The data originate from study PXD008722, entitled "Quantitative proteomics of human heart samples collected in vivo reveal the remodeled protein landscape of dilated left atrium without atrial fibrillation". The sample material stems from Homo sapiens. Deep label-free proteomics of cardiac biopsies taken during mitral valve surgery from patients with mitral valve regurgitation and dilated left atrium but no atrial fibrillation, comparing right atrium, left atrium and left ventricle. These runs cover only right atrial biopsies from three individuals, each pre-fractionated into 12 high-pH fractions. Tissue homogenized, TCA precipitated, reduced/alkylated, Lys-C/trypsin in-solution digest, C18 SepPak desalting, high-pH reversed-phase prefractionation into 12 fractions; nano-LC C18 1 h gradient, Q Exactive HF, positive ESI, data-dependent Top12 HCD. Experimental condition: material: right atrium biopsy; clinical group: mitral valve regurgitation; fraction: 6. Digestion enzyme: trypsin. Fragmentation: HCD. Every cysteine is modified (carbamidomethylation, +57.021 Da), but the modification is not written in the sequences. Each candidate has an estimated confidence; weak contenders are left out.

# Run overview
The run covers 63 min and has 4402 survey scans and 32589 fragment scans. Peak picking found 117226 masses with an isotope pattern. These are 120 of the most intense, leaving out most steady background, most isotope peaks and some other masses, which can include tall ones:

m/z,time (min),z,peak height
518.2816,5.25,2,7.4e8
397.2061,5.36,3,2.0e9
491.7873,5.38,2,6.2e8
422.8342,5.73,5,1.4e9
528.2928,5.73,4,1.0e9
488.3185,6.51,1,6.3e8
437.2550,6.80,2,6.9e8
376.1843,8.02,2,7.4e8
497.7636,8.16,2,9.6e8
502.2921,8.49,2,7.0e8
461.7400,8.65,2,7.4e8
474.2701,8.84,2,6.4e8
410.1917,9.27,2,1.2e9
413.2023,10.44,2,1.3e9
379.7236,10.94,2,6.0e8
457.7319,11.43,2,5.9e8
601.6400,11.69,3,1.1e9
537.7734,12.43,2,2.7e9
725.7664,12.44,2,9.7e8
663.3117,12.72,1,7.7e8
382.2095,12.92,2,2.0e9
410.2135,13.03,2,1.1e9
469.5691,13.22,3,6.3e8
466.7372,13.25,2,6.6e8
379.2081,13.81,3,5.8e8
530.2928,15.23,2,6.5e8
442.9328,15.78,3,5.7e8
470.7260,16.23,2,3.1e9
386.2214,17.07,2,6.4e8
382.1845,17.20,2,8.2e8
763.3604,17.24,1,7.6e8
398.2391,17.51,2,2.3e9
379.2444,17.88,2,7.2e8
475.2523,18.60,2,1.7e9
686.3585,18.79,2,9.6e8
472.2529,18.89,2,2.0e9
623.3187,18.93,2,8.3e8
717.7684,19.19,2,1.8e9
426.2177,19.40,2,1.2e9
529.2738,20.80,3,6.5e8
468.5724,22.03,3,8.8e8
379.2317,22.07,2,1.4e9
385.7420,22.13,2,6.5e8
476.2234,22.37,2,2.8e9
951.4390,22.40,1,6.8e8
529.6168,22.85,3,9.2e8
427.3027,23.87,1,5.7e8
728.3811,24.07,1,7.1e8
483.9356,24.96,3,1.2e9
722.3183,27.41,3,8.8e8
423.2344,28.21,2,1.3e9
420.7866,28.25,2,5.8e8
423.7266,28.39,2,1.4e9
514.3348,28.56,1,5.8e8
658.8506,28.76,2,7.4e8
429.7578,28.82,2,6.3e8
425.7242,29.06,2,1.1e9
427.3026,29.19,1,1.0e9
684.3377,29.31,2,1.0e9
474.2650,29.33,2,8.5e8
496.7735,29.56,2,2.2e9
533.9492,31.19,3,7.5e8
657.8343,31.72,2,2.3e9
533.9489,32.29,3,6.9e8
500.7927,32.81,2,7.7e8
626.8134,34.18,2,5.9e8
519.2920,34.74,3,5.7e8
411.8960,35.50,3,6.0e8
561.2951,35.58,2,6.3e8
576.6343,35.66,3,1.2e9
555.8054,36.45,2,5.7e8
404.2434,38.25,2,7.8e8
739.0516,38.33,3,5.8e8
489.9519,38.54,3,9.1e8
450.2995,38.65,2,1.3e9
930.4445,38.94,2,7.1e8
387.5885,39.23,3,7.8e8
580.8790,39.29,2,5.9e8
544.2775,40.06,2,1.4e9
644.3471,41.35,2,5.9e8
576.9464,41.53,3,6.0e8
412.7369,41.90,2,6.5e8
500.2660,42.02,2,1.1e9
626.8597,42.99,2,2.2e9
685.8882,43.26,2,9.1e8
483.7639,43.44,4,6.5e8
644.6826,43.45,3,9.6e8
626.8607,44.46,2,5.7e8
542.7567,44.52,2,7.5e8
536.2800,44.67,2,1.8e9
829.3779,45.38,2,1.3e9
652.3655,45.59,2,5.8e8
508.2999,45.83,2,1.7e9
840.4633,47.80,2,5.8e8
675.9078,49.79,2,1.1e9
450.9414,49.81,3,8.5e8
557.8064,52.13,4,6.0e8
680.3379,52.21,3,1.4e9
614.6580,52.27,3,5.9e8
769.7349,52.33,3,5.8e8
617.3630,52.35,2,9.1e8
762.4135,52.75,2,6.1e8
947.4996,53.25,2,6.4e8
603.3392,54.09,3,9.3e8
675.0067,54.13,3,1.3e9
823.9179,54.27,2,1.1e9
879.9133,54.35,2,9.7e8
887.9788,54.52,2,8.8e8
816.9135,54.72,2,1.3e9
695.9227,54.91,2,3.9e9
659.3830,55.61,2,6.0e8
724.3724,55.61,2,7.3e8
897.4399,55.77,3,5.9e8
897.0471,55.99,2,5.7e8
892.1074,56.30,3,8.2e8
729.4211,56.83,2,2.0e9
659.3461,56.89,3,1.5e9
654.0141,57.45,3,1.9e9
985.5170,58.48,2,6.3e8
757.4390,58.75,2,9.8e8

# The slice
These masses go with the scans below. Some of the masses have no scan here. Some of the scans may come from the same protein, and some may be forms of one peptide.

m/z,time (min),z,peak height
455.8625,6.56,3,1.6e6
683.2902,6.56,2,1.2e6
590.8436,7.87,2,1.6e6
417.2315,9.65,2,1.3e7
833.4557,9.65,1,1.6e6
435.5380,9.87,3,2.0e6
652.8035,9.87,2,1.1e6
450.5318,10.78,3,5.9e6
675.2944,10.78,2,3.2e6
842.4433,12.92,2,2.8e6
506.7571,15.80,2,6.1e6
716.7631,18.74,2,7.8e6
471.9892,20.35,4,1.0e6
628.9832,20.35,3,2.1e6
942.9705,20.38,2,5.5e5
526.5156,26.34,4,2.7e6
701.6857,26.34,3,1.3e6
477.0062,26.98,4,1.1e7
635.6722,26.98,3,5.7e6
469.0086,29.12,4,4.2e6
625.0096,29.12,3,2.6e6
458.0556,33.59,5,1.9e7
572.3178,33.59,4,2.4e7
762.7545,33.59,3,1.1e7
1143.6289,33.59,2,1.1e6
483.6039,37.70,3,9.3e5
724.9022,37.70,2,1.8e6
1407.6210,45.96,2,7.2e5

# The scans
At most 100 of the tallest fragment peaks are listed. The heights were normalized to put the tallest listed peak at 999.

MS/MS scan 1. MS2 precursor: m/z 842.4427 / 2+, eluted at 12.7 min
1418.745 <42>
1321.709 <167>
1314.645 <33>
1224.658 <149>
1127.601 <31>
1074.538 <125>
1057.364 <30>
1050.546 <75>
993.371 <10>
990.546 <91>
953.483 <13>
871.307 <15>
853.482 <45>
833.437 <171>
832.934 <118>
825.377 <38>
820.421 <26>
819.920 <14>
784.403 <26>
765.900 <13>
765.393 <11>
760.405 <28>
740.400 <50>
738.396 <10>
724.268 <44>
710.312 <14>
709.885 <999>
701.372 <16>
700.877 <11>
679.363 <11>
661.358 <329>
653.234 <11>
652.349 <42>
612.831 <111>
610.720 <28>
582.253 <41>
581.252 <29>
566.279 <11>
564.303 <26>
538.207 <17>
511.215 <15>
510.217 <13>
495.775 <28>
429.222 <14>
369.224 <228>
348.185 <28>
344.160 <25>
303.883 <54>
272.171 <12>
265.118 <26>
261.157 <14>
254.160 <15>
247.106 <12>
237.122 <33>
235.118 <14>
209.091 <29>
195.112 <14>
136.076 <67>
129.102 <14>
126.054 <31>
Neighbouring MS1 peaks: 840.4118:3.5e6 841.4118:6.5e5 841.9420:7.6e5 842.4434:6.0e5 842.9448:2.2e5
Peptide: no confident match

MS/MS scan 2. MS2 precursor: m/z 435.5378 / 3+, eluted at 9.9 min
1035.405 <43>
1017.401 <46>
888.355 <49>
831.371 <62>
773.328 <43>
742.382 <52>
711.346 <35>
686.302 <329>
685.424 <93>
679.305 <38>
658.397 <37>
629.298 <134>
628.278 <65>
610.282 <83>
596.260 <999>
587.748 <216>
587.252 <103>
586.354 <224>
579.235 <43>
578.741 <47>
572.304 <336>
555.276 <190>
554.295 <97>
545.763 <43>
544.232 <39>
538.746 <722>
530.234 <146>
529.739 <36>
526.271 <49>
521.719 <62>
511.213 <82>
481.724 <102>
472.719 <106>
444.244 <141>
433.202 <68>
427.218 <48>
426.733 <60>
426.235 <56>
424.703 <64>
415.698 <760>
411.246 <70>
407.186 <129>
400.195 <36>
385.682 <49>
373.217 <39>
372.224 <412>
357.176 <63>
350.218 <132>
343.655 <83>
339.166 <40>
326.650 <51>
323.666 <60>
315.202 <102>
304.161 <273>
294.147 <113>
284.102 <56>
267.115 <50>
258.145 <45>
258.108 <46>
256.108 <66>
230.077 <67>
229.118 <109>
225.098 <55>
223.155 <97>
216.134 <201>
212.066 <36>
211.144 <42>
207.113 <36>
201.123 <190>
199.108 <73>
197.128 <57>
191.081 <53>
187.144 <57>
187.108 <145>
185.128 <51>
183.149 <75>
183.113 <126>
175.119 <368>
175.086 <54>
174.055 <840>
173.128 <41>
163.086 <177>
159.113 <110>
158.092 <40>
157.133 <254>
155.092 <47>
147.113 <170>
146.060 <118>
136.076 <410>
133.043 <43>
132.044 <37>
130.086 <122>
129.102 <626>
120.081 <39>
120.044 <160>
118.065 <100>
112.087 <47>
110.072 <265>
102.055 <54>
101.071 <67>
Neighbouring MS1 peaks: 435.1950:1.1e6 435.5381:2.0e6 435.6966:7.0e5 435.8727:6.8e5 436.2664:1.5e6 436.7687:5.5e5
Peptide: LDNNW[+15.9949]GREER (prob. 90%)
Protein: Galectin-3 (LGALS3, P17931)
Matched peaks: 102.055 imm E; 112.087 imm R-17; 158.092 y1-17; 175.119 y1; 201.123 a2; 229.118 b2; 304.161 y2; 323.666 y5^2; 415.698 y6-18^2; 424.703 y6^2; 433.202 y3; 472.719 y7-18^2; 481.724 y7^2; 529.739 y8-18^2; 530.234 y8-17^2; 538.746 y8^2; 587.252 y9-18^2; 587.748 y9-17^2; 596.260 y9^2; 629.298 y5-17; 831.371 y6-17

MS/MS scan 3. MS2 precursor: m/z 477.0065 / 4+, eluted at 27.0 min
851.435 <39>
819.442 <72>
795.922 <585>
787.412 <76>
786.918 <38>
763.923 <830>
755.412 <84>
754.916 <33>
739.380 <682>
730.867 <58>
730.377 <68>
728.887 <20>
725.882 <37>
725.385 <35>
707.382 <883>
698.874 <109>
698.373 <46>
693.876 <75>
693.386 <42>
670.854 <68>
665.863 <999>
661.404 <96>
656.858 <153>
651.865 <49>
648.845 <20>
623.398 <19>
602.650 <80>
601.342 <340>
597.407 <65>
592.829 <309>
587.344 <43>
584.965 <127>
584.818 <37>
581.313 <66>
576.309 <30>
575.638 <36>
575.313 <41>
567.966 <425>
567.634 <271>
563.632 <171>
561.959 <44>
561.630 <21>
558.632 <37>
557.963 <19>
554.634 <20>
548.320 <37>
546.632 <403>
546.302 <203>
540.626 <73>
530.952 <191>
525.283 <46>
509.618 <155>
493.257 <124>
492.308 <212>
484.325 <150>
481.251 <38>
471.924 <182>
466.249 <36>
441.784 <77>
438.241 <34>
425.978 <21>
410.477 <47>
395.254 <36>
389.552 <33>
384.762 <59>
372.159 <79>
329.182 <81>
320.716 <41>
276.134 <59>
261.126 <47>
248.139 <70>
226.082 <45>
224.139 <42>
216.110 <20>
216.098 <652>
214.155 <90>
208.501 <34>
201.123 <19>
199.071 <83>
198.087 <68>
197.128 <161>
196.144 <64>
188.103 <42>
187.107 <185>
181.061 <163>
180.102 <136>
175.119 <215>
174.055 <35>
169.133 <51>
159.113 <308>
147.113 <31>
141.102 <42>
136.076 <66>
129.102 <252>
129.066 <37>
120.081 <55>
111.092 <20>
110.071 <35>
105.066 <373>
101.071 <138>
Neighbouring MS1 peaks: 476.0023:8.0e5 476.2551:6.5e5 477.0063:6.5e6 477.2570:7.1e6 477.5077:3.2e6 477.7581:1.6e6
Peptide: VSQLM[+15.9949]EW[+31.9898]TNKRPVIR (prob. 90%)
Protein: Dolichyl-diphosphooligosaccharide--protein glycosyltransferase subunit MAGT1 (MAGT1, Q9H0U3)
Matched peaks: 101.071 imm Q; 159.113 a2; 175.119 y1; 187.107 b2; 320.716 y5^2; 329.182 internal SQL; 384.762 y6^2; 441.784 y7^2; 484.325 y4; 492.308 y8^2; 493.257 y11^3; 530.952 y12^3; 592.829 y9-17^2; 601.342 y9^2; 602.650 y14^3; 623.398 y5-17; 656.858 y10-18^2; 665.863 y10^2; 707.382 y11-64^2; 730.377 y11-18^2; 730.867 y11-17^2; 739.380 y11^2; 763.923 y12-64^2; 786.918 y12-18^2; 787.412 y12-17^2; 795.922 y12^2; 851.435 y13-17^2

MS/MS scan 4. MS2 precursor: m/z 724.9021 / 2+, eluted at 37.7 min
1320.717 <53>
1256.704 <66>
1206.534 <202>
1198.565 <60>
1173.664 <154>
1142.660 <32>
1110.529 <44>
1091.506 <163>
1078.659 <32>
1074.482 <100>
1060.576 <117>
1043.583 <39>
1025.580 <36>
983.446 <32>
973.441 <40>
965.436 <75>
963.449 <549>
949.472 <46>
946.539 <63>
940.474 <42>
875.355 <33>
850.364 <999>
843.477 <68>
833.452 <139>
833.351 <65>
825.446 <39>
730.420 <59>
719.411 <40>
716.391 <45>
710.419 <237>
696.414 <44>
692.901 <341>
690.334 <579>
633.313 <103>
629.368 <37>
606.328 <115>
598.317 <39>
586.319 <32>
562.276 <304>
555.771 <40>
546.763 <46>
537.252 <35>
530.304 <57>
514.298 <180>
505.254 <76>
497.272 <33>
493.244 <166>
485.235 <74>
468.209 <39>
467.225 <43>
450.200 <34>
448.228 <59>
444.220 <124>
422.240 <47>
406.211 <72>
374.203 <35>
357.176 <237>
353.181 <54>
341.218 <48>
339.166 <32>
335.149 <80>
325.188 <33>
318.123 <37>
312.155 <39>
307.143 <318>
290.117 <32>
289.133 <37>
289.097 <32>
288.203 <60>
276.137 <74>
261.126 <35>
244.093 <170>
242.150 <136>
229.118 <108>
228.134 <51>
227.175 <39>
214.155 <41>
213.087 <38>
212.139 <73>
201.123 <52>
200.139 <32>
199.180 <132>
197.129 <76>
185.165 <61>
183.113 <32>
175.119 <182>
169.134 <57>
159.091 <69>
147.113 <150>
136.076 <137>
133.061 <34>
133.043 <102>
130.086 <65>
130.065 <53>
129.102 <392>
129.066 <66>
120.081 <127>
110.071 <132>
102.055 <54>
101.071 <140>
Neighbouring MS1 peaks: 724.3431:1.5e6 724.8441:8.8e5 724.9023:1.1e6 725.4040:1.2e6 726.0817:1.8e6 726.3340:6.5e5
Peptide: KM[+15.9949]ININILSVCK (prob. 99%)
Protein: Very-long-chain 3-oxoacyl-CoA reductase (HSD17B12, Q53GQ0)
Matched peaks: 129.102 y1-18; 130.086 y1-17; 133.043 imm C(cam); 147.113 y1; 212.139 b2-64; 276.137 b2; 289.133 y2-18; 290.117 y2-17; 307.143 y2; 406.211 y3; 422.240 b7^2; 493.244 y4; 606.328 y5; 692.901 precursor-64^2; 716.391 precursor-17^2; 719.411 y6; 833.452 y7; 843.477 b7; 946.539 y8; 1025.580 b9-18; 1043.583 b9; 1060.576 y9; 1078.659 b10-64; 1142.660 b10; 1173.664 y10; 1256.704 y11-64

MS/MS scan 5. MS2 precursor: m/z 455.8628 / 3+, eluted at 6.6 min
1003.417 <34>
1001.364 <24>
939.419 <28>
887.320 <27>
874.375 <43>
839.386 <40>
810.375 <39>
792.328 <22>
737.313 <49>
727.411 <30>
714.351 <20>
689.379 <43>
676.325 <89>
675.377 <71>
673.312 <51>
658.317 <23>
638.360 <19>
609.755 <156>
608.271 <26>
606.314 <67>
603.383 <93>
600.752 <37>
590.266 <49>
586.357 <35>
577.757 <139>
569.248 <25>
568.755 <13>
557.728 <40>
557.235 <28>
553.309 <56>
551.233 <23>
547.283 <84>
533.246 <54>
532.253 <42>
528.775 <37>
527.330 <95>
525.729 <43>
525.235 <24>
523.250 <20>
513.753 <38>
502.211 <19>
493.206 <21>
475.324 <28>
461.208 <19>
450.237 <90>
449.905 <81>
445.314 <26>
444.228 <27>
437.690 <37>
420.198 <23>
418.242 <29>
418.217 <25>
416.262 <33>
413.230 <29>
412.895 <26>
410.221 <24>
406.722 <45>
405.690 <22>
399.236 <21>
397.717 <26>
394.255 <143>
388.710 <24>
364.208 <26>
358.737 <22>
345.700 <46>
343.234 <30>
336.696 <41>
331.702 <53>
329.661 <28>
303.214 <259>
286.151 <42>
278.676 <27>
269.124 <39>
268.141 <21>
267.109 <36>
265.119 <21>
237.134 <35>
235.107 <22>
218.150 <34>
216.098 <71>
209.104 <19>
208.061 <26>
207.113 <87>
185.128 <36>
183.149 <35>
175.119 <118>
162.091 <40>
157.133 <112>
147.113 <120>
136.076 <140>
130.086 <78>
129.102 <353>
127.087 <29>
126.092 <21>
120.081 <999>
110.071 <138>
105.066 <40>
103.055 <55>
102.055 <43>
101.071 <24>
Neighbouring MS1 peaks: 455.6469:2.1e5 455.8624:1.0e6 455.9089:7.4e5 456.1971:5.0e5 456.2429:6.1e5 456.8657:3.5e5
Peptide: FSQEHEEM[+15.9949]NAK (prob. 99%)
Protein: Filamin-A-interacting protein 1 (FILIP1, Q7Z7B0)
Matched peaks: 101.071 imm Q; 102.055 imm E; 110.071 imm H; 120.081 imm F; 129.102 y1-18; 130.086 y1-17; 147.113 y1; 207.113 a2; 218.150 y2; 235.107 b2; 405.690 y7-64^2; 437.690 y7^2; 493.206 y8-18^2; 502.211 y8^2; 557.235 y9-18^2; 557.728 y9-17^2; 577.757 y10-64^2; 590.266 y5-18; 600.752 y10-18^2; 608.271 y5; 609.755 y10^2; 673.312 y6-64; 737.313 y6; 810.375 y7-64; 874.375 y7; 939.419 y8-64; 1003.417 y8

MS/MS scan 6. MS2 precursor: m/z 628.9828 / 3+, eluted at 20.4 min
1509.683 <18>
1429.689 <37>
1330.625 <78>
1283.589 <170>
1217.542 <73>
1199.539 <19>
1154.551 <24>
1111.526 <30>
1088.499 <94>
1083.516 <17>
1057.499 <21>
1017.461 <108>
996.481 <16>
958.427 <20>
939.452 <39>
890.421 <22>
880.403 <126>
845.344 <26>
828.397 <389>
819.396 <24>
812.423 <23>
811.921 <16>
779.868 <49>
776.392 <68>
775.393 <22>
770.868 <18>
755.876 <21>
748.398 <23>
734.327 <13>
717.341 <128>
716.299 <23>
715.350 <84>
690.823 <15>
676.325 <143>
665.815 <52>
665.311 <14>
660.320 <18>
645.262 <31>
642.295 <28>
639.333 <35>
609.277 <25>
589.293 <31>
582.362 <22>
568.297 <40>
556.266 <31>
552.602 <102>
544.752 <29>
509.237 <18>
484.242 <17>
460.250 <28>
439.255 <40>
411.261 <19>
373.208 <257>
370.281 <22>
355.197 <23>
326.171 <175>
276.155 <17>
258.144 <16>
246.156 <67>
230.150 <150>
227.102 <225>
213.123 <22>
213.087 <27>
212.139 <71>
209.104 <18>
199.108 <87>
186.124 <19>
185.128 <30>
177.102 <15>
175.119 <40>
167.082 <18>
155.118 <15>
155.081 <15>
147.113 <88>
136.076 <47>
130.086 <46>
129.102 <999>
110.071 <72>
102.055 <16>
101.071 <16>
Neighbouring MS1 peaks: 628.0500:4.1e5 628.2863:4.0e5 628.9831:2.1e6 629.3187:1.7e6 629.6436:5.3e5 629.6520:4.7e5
Peptide: TKPEVLEAHYGSAEPEK (prob. 99%)
Protein: Filamin-A-interacting protein 1 (FILIP1, Q7Z7B0)
Matched peaks: 102.055 imm E; 110.071 imm H; 129.102 y1-18; 130.086 y1-17; 136.076 imm Y; 147.113 y1; 199.108 internal PE-28; 209.104 internal AH; 212.139 b2-18; 213.123 b2-17; 227.102 internal PE; 230.150 b2; 258.144 y2-18; 276.155 y2; 326.171 internal PEV; 355.197 y3-18; 373.208 y3; 439.255 internal PEVL; 484.242 y4-18; 509.237 y9^2; 544.752 y10^2; 552.602 y15^3; 556.266 y5-17; 568.297 internal PEVLE; 609.277 y11^2; 639.333 internal PEVLEA; 660.320 y6; 665.815 y12^2; 715.350 y13^2; 717.341 y7; 770.868 y14-18^2; 779.868 y14^2; 819.396 y15-18^2; 828.397 y15^2; 880.403 y8; 1017.461 y9; 1088.499 y10; 1199.539 y11-18; 1217.542 y11; 1330.625 y12; 1429.689 y13

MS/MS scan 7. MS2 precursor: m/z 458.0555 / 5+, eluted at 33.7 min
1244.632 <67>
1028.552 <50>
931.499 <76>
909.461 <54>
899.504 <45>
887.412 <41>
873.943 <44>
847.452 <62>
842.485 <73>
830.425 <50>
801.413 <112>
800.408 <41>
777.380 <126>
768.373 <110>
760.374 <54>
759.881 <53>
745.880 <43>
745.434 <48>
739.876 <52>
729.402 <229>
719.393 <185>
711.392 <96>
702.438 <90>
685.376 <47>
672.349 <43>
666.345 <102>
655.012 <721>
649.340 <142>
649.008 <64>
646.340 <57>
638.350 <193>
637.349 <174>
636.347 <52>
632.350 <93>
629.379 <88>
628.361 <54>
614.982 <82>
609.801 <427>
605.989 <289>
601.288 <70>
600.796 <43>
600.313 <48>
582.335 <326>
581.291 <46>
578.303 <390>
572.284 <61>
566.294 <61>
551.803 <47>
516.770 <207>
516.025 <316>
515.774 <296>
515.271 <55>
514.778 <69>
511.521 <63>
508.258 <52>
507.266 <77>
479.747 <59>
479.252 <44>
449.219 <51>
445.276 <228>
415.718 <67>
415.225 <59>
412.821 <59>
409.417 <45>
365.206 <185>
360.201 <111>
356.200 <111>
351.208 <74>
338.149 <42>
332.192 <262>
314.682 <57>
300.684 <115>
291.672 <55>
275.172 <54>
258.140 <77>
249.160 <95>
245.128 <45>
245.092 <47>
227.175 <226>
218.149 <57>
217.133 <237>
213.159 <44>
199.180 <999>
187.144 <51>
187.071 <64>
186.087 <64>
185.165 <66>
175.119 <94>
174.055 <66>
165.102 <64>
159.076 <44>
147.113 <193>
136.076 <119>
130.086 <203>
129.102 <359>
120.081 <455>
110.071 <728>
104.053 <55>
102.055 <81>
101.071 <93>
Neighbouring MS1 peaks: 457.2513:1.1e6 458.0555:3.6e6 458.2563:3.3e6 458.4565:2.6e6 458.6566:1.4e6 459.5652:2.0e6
Peptide: IIPFNRLTIGEGQQHHLGGAK (prob. 99%)
Protein: Fibrinogen gamma chain (FGG, P02679)
Matched peaks: 101.071 imm Q; 102.055 imm E; 110.071 imm H; 120.081 imm F; 129.102 y1-18; 130.086 y1-17; 147.113 y1; 159.076 internal GE-28; 186.087 internal GQ; 187.071 internal GE; 199.180 a2; 217.133 internal PF-28; 218.149 y2; 227.175 b2; 245.128 internal PF; 275.172 y3; 291.672 y6^2; 332.192 y4; 360.201 y7^2; 412.821 y19^5; 415.718 y8-17^2; 445.276 y5; 479.747 y9-17^2; 508.258 y10-17^2; 515.271 internal PFNR; 516.770 y10^2; 572.284 y11-18^2; 581.291 y11^2; 582.335 y6; 600.796 y12-18^2; 601.288 y12-17^2; 605.989 y17^3; 609.801 y12^2; 655.012 y18^3; 666.345 y13^2; 711.392 b13-18^2; 719.393 y7; 729.402 internal PFNRLT; 830.425 y8-17; 847.452 y8

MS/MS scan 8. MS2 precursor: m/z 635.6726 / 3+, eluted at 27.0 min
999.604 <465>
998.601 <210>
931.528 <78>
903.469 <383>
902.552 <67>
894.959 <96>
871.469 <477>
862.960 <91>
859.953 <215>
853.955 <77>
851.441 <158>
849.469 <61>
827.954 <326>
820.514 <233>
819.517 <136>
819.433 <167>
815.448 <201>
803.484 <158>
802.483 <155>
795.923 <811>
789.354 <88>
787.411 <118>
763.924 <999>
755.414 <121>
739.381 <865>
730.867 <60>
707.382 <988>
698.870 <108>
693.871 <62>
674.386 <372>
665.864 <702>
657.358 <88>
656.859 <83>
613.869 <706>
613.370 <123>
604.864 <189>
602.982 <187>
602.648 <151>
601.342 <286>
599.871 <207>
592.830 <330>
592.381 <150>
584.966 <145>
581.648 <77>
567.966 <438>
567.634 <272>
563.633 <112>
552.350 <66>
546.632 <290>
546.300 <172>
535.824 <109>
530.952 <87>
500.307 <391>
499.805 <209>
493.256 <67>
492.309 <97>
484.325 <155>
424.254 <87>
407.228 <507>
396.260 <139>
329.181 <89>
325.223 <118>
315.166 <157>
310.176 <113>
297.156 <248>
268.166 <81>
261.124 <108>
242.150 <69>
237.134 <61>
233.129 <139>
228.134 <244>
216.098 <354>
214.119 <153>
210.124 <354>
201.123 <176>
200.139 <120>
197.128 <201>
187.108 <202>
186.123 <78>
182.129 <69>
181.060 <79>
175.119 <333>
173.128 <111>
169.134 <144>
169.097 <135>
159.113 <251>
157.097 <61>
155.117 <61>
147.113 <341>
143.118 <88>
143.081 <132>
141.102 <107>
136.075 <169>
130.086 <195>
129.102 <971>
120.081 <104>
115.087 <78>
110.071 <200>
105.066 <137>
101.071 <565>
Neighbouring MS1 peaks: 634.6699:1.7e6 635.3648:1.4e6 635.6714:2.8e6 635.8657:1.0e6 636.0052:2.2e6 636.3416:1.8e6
The same neutral mass as scan 3, at another charge and at about the same time. Recurring here: scan 3's y4, y8^2, y9^2, y10^2, y11^2, y12^2, y12^3 and y14^3.
Peptide: VSQLM[+15.9949]EW[+31.9898]TNKRPVIR (prob. 90%)
Protein: Dolichyl-diphosphooligosaccharide--protein glycosyltransferase subunit MAGT1 (MAGT1, Q9H0U3)
Matched peaks: 101.071 imm Q; 159.113 a2; 169.097 b2-18; 175.119 y1; 187.108 b2; 297.156 b3-18; 315.166 b3; 329.181 internal SQL; 484.325 y4; 492.309 y8^2; 530.952 y12^3; 592.830 y9-17^2; 601.342 y9^2; 602.648 y14^3; 602.982 y14^3 isotope; 656.859 y10-18^2; 657.358 y10-17^2; 665.864 y10^2; 707.382 y11-64^2; 730.867 y11-17^2; 739.381 y11^2; 763.924 y12-64^2; 787.411 y12-17^2; 795.923 y12^2; 827.954 y13-64^2; 851.441 y13-17^2; 859.953 y13^2; 871.469 y14-64^2; 894.959 y14-17^2; 903.469 y14^2

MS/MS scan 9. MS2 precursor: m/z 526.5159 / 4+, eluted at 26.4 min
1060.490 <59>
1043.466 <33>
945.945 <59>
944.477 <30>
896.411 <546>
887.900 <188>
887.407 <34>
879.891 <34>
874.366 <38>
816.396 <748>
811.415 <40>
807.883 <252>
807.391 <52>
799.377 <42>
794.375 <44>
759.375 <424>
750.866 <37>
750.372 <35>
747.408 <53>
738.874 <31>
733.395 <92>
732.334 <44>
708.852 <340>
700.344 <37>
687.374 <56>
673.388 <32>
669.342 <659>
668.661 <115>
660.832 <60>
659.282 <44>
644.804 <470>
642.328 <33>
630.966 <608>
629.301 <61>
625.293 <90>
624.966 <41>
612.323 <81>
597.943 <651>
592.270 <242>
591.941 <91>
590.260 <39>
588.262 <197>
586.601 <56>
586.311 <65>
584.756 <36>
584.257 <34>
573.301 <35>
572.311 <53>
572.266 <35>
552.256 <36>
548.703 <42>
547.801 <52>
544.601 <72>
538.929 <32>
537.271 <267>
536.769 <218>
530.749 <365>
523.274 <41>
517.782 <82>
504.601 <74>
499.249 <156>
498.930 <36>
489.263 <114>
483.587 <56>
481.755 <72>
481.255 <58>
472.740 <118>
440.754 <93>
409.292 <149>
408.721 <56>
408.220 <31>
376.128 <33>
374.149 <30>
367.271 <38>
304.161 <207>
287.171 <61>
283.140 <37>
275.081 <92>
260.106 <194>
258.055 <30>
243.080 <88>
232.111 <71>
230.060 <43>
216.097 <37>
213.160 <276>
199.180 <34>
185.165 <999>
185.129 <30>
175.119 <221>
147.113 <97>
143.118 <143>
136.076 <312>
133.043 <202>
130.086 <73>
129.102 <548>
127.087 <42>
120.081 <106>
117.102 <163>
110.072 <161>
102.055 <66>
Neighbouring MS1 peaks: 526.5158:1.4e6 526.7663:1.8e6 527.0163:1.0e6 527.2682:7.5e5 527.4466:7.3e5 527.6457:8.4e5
Peptide: VIVCNTKLDNNWGREER (prob. 99%)
Protein: Galectin-3 (LGALS3, P17931)
Matched peaks: 102.055 imm E; 133.043 imm C(cam); 175.119 y1; 185.165 a2; 213.160 b2; 216.097 internal NT; 232.111 internal VC-28; 260.106 internal VC; 275.081 internal CN; 304.161 y2; 374.149 internal VCN; 376.128 internal CNT; 530.749 y8^2; 544.601 y13^3; 588.262 y9^2; 597.943 y14^3; 629.301 y5-17; 630.966 y15^3; 644.804 y10^2; 668.661 y16^3; 669.342 b6-18; 700.344 y11-17^2; 708.852 y11^2; 750.372 y12-18^2; 750.866 y12-17^2; 759.375 y12^2; 807.391 y13-18^2; 807.883 y13-17^2; 816.396 y13^2; 887.407 y14-18^2; 887.900 y14-17^2; 896.411 y14^2; 945.945 y15^2; 1043.466 y8-17; 1060.490 y8

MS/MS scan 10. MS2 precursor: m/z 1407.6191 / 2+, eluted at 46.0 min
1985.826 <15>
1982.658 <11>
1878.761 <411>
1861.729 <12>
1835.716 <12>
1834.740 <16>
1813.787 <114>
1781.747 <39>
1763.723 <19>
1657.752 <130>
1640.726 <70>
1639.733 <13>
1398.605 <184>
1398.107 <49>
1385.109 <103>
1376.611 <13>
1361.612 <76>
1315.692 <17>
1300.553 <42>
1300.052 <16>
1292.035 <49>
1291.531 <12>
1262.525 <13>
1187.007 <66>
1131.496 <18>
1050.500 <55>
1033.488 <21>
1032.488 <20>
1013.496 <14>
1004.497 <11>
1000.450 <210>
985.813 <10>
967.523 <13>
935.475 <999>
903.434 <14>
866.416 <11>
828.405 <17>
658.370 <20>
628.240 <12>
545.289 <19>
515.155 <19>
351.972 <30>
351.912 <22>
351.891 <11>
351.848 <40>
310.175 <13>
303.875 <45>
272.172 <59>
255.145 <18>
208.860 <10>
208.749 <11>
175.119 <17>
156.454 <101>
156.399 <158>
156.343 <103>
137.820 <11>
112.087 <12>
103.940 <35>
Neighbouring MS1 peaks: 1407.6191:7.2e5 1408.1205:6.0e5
Peptide: TIPEACRGDMMCVNQN[+0.9840]GGYLCIPR isolated at M+1 (prob. 90%)
Protein: Fibulin-5 (FBLN5, Q9UBX5)
Matched peaks: 112.087 imm R-17; 175.119 y1; 255.145 y2-17; 272.172 y2; 545.289 y4; 658.370 y5; 828.405 b7; 935.475 y8; 1000.450 b9; 1033.488 y9-17; 1050.500 y9; 1131.496 b10; 1187.007 y20^2; 1262.525 b11; 1291.531 y22-17^2; 1292.035 y22-17^2 isotope; 1300.052 y22^2; 1300.553 y22^2 isotope; 1398.107 precursor-18^2; 1398.605 precursor-17^2; 1763.723 b15; 1813.787 y15; 1861.729 b16-17; 1878.761 b16; 1985.826 y17

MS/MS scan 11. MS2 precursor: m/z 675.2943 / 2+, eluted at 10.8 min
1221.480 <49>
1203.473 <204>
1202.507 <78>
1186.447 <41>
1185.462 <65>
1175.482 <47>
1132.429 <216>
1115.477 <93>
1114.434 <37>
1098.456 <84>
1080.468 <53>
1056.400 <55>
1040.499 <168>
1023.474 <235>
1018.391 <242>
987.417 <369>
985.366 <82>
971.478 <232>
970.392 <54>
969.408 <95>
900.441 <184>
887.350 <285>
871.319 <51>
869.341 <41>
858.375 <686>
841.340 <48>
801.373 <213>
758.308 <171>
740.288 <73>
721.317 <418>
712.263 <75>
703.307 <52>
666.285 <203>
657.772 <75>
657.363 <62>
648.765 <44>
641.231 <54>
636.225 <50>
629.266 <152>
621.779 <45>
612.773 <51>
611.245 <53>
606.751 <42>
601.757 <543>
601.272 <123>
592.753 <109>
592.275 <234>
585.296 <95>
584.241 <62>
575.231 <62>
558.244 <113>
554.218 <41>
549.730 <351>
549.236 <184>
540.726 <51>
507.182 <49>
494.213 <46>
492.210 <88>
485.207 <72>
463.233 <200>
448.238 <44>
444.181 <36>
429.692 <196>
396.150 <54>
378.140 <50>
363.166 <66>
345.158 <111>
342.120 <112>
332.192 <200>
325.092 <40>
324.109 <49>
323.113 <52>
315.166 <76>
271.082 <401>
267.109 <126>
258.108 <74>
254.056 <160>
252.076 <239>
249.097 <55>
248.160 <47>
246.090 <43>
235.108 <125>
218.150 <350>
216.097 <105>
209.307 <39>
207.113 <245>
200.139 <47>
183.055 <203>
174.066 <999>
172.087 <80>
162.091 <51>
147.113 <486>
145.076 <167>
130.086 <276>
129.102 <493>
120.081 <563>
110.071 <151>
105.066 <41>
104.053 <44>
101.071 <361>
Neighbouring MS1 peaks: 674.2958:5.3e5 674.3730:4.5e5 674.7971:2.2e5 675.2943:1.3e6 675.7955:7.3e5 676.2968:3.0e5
Relative to scan 5, this peptide measures about 15.99 Da lighter. The peaks in common include scan 5's b2, y1 and y2. Moved by the same mass, divided by the ion's charge: scan 5's y5 to 592.275, y6 to 721.317, y7 to 858.375, y7^2 to 429.692, y8 to 987.417.
Peptide: FSQEHEEMNAK (prob. 99%)
Protein: Filamin-A-interacting protein 1 (FILIP1, Q7Z7B0)
Matched peaks: 101.071 imm Q; 104.053 imm M; 110.071 imm H; 120.081 imm F; 129.102 y1-18; 130.086 y1-17; 147.113 y1; 200.139 y2-18; 207.113 a2; 216.097 internal SQ; 218.150 y2; 235.108 b2; 246.090 internal MN; 249.097 internal EH-18; 258.108 internal QE; 267.109 internal EH; 315.166 y3-17; 332.192 y3; 345.158 b3-18; 363.166 b3; 378.140 internal EHE-18; 396.150 internal EHE; 429.692 y7^2; 444.181 b7^2; 463.233 y4; 485.207 y8-18^2; 492.210 b4; 494.213 y8^2; 549.236 y9-18^2; 549.730 y9-17^2; 558.244 y9^2; 592.275 y5; 592.753 y10-18^2; 601.272 a5; 601.757 y10^2; 629.266 b5; 666.285 precursor-18^2; 703.307 y6-18; 721.317 y6; 758.308 b6; 858.375 y7; 869.341 b7-18; 887.350 b7; 969.408 y8-18; 970.392 y8-17; 987.417 y8; 1018.391 b8; 1098.456 y9-17; 1114.434 b9-18; 1115.477 y9; 1132.429 b9; 1175.482 a10; 1185.462 b10-18; 1186.447 b10-17; 1202.507 y10; 1203.473 b10

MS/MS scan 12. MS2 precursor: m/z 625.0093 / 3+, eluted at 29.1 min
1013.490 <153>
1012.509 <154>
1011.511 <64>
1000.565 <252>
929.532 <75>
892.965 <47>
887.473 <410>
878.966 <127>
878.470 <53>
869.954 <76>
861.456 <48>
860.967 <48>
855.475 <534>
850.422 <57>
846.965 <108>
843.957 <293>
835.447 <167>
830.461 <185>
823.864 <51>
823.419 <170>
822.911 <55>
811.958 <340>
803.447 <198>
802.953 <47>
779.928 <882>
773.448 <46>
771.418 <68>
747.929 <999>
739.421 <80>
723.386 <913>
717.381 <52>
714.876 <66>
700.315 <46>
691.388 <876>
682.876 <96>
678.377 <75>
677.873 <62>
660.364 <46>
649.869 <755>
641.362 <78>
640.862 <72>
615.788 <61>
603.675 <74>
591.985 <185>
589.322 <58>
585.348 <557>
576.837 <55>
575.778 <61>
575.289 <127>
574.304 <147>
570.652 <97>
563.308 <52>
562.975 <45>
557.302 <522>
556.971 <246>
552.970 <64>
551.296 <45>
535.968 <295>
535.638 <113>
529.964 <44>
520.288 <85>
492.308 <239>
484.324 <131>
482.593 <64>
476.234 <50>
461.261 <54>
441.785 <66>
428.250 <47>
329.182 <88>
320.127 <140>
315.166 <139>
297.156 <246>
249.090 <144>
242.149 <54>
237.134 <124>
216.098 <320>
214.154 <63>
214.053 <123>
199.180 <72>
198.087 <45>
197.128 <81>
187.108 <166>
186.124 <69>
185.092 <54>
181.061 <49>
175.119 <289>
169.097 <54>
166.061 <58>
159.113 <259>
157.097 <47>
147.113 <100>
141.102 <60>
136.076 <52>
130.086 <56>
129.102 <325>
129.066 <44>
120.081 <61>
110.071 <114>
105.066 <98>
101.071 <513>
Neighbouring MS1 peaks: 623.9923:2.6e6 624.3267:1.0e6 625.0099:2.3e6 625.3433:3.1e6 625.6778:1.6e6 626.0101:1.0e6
Compared with scan 8, the neutral mass is about 31.99 Da lighter. Recurring here: scan 8's b2, b3, y1, y4 and y8^2. Moved by the same mass, divided by the ion's charge: that scan's y9^2 to 585.348, y10^2 to 649.869, y11^2 to 723.386, y12^2 to 779.928, y12^3 to 520.288.
Peptide: VSQLM[+15.9949]EWTNKRPVIR (prob. 99%)
Protein: Dolichyl-diphosphooligosaccharide--protein glycosyltransferase subunit MAGT1 (MAGT1, Q9H0U3)
Matched peaks: 101.071 imm Q; 159.113 a2; 169.097 b2-18; 175.119 y1; 187.108 b2; 297.156 b3-18; 315.166 b3; 329.182 internal SQL; 428.250 b4; 441.785 y7^2; 484.324 y4; 492.308 y8^2; 520.288 y12^3; 562.975 y13^3; 563.308 y13^3 isotope; 575.289 b5; 576.837 y9-17^2; 585.348 y9^2; 591.985 y14^3; 603.675 precursor-64^3; 640.862 y10-18^2; 641.362 y10-17^2; 649.869 y10^2; 691.388 y11-64^2; 714.876 y11-17^2; 723.386 y11^2; 747.929 y12-64^2; 771.418 y12-17^2; 779.928 y12^2; 811.958 y13-64^2; 835.447 y13-17^2; 843.957 y13^2; 855.475 y14-64^2; 878.470 y14-18^2; 878.966 y14-17^2; 887.473 y14^2
Apparently also in the isolation window: TM[+15.9949]AVLQIEAEK, 2+, precursor 624.83. Ions: 147.113 y1; 249.090 b2; 320.127 b3; 476.234 y4; 589.322 y5; 717.381 y6; 830.461 y7; 929.532 y8; 1000.565 y9

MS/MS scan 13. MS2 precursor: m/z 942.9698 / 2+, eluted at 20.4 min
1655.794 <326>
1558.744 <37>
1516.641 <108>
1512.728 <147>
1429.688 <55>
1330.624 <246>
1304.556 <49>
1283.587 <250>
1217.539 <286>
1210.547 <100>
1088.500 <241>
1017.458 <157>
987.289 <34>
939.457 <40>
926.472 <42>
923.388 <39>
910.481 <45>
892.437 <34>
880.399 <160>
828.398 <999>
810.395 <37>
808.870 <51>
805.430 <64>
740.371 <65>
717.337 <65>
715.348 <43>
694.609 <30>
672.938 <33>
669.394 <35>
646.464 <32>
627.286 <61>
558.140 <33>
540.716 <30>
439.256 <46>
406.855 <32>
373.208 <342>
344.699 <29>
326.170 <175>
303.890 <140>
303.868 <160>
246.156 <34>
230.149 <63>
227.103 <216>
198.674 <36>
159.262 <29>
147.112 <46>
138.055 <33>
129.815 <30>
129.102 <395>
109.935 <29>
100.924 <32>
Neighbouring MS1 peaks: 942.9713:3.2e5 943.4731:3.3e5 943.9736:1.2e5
Same neutral mass as scan 6, in a different charge state and at about the same time. The peaks in common include that scan's y8, y9, y10, y11, y12, y13, y13^2 and y15^2.
Peptide: TKPEVLEAHYGSAEPEK (prob. 99%)
Protein: Filamin-A-interacting protein 1 (FILIP1, Q7Z7B0)
Matched peaks: 129.102 y1-18; 147.112 y1; 227.103 internal PE; 230.149 b2; 326.170 internal PEV; 373.208 y3; 439.256 internal PEVL; 715.348 y13^2; 717.337 y7; 828.398 y15^2; 880.399 y8; 892.437 y16^2; 1017.458 y9; 1088.500 y10; 1217.539 y11; 1330.624 y12; 1429.688 y13; 1512.728 b14; 1558.744 y14; 1655.794 y15

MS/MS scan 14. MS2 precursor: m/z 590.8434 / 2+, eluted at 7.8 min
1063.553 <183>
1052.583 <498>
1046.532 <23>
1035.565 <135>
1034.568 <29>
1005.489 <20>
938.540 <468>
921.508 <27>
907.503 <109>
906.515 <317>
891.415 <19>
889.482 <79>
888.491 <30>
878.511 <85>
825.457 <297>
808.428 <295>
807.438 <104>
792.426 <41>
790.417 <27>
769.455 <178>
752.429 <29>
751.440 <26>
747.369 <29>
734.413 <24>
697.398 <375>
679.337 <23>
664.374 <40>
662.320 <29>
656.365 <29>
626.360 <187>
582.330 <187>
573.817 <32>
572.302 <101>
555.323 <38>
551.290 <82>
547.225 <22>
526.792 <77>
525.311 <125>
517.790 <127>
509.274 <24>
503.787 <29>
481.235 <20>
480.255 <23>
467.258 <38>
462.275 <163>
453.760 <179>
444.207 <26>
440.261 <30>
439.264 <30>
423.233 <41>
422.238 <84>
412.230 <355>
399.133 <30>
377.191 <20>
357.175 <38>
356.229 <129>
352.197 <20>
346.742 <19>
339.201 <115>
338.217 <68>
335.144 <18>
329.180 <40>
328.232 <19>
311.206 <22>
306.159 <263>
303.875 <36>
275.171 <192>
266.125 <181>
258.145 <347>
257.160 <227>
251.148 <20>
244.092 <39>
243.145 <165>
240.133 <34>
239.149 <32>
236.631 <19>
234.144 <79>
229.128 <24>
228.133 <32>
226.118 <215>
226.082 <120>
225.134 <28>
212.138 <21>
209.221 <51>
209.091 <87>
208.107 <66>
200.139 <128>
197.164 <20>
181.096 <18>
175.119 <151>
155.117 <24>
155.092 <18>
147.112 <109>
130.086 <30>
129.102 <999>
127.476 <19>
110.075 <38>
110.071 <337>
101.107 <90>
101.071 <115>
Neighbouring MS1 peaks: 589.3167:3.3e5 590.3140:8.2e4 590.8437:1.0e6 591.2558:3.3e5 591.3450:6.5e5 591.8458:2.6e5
Peptide: KNIQATLHQK (prob. 99%)
Protein: Early endosome antigen 1 (EEA1, Q15075)
Matched peaks: 101.071 imm Q; 101.107 a1; 110.071 imm H; 129.102 y1-18; 130.086 y1-17; 147.112 y1; 200.139 internal NI-28; 225.134 b2-18; 226.118 b2-17; 228.133 internal NI; 243.145 b2; 251.148 internal LH; 257.160 y2-18; 258.145 y2-17; 266.125 internal HQ; 275.171 y2; 328.232 a3; 338.217 b3-18; 339.201 b3-17; 352.197 internal TLH; 356.229 b3; 412.230 y3; 423.233 internal ATLH; 453.760 b8^2; 467.258 b4-17; 480.255 internal TLHQ; 509.274 b9-17^2; 517.790 b9^2; 525.311 y4; 526.792 y9^2; 555.323 b5; 582.330 precursor-17^2; 626.360 y5; 656.365 b6; 697.398 y6; 751.440 b7-18; 752.429 b7-17; 769.455 b7; 807.438 y7-18; 808.428 y7-17; 825.457 y7; 889.482 b8-17; 906.515 b8; 921.508 y8-17; 938.540 y8; 1034.568 b9; 1035.565 y9-17; 1052.583 y9

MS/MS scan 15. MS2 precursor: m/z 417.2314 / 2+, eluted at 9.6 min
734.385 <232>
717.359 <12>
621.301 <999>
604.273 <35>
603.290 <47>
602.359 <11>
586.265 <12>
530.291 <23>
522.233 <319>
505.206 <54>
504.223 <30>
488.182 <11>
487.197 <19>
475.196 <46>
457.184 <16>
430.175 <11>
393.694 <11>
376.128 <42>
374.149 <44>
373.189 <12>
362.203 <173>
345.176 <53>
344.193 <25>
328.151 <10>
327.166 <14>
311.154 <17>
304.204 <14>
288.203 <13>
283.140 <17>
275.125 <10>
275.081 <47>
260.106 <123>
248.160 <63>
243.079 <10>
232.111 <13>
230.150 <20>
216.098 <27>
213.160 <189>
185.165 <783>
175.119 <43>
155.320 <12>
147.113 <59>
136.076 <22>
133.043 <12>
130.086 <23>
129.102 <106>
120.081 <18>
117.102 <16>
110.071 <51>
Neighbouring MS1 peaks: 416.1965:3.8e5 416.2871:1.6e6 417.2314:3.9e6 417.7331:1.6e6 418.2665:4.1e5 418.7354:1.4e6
Peptide: VIVCNTK (prob. 99%)
Protein: Galectin-3 (LGALS3, P17931)
Matched peaks: 129.102 y1-18; 130.086 y1-17; 133.043 imm C(cam); 147.113 y1; 185.165 a2; 213.160 b2; 216.098 internal NT; 230.150 y2-18; 232.111 internal VC-28; 248.160 y2; 260.106 internal VC; 275.081 internal CN; 311.154 y5^2; 344.193 y3-18; 345.176 y3-17; 362.203 y3; 373.189 internal IVC; 374.149 internal VCN; 376.128 internal CNT; 475.196 internal VCNT; 504.223 y4-18; 505.206 y4-17; 522.233 y4; 603.290 y5-18; 604.273 y5-17; 621.301 y5; 717.359 y6-17; 734.385 y6

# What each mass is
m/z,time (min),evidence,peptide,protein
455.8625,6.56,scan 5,FSQEHEEM[+15.9949]NAK,FILIP1
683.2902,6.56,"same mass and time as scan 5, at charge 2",FSQEHEEM[+15.9949]NAK,FILIP1
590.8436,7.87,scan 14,KNIQATLHQK,EEA1
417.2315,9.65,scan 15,VIVCNTK,LGALS3
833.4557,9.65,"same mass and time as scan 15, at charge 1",VIVCNTK,LGALS3
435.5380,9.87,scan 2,LDNNW[+15.9949]GREER,LGALS3
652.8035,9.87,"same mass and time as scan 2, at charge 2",LDNNW[+15.9949]GREER,LGALS3
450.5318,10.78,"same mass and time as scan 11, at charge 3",FSQEHEEMNAK,FILIP1
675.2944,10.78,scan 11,FSQEHEEMNAK,FILIP1
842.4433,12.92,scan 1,unknown,-
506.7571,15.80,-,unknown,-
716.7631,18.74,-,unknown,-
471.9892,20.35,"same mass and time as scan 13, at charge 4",TKPEVLEAHYGSAEPEK,FILIP1
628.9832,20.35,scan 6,TKPEVLEAHYGSAEPEK,FILIP1
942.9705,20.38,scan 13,TKPEVLEAHYGSAEPEK,FILIP1
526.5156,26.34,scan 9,VIVCNTKLDNNWGREER,LGALS3
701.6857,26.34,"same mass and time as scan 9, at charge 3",VIVCNTKLDNNWGREER,LGALS3
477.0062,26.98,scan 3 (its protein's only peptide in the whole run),VSQLM[+15.9949]EW[+31.9898]TNKRPVIR,MAGT1 (rests on one peptide)
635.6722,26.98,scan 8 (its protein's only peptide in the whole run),VSQLM[+15.9949]EW[+31.9898]TNKRPVIR,MAGT1 (rests on one peptide)
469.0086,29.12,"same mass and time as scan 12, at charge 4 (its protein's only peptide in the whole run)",VSQLM[+15.9949]EWTNKRPVIR,MAGT1 (rests on one peptide)
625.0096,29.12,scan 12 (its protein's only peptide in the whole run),VSQLM[+15.9949]EWTNKRPVIR,MAGT1 (rests on one peptide)
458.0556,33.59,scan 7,IIPFNRLTIGEGQQHHLGGAK,FGG
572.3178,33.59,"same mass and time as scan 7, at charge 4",IIPFNRLTIGEGQQHHLGGAK,FGG
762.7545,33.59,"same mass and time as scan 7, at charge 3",IIPFNRLTIGEGQQHHLGGAK,FGG
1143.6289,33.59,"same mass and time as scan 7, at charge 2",IIPFNRLTIGEGQQHHLGGAK,FGG
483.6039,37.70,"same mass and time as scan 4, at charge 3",KM[+15.9949]ININILSVCK,HSD17B12
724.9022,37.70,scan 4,KM[+15.9949]ININILSVCK,HSD17B12
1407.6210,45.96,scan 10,TIPEACRGDMMCVNQN[+0.9840]GGYLCIPR isolated at M+1,FBLN5

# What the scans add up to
- Scans 2, 9 and 15: 3 peptides of Galectin-3 (LGALS3, P17931). These scans cover residues 170-186 of its 250 residues.
- Scans 5, 6, 11 and 13: 2 peptides of Filamin-A-interacting protein 1 (FILIP1, Q7Z7B0). These scans cover residues 106-122 and 310-320 of its 1213 residues.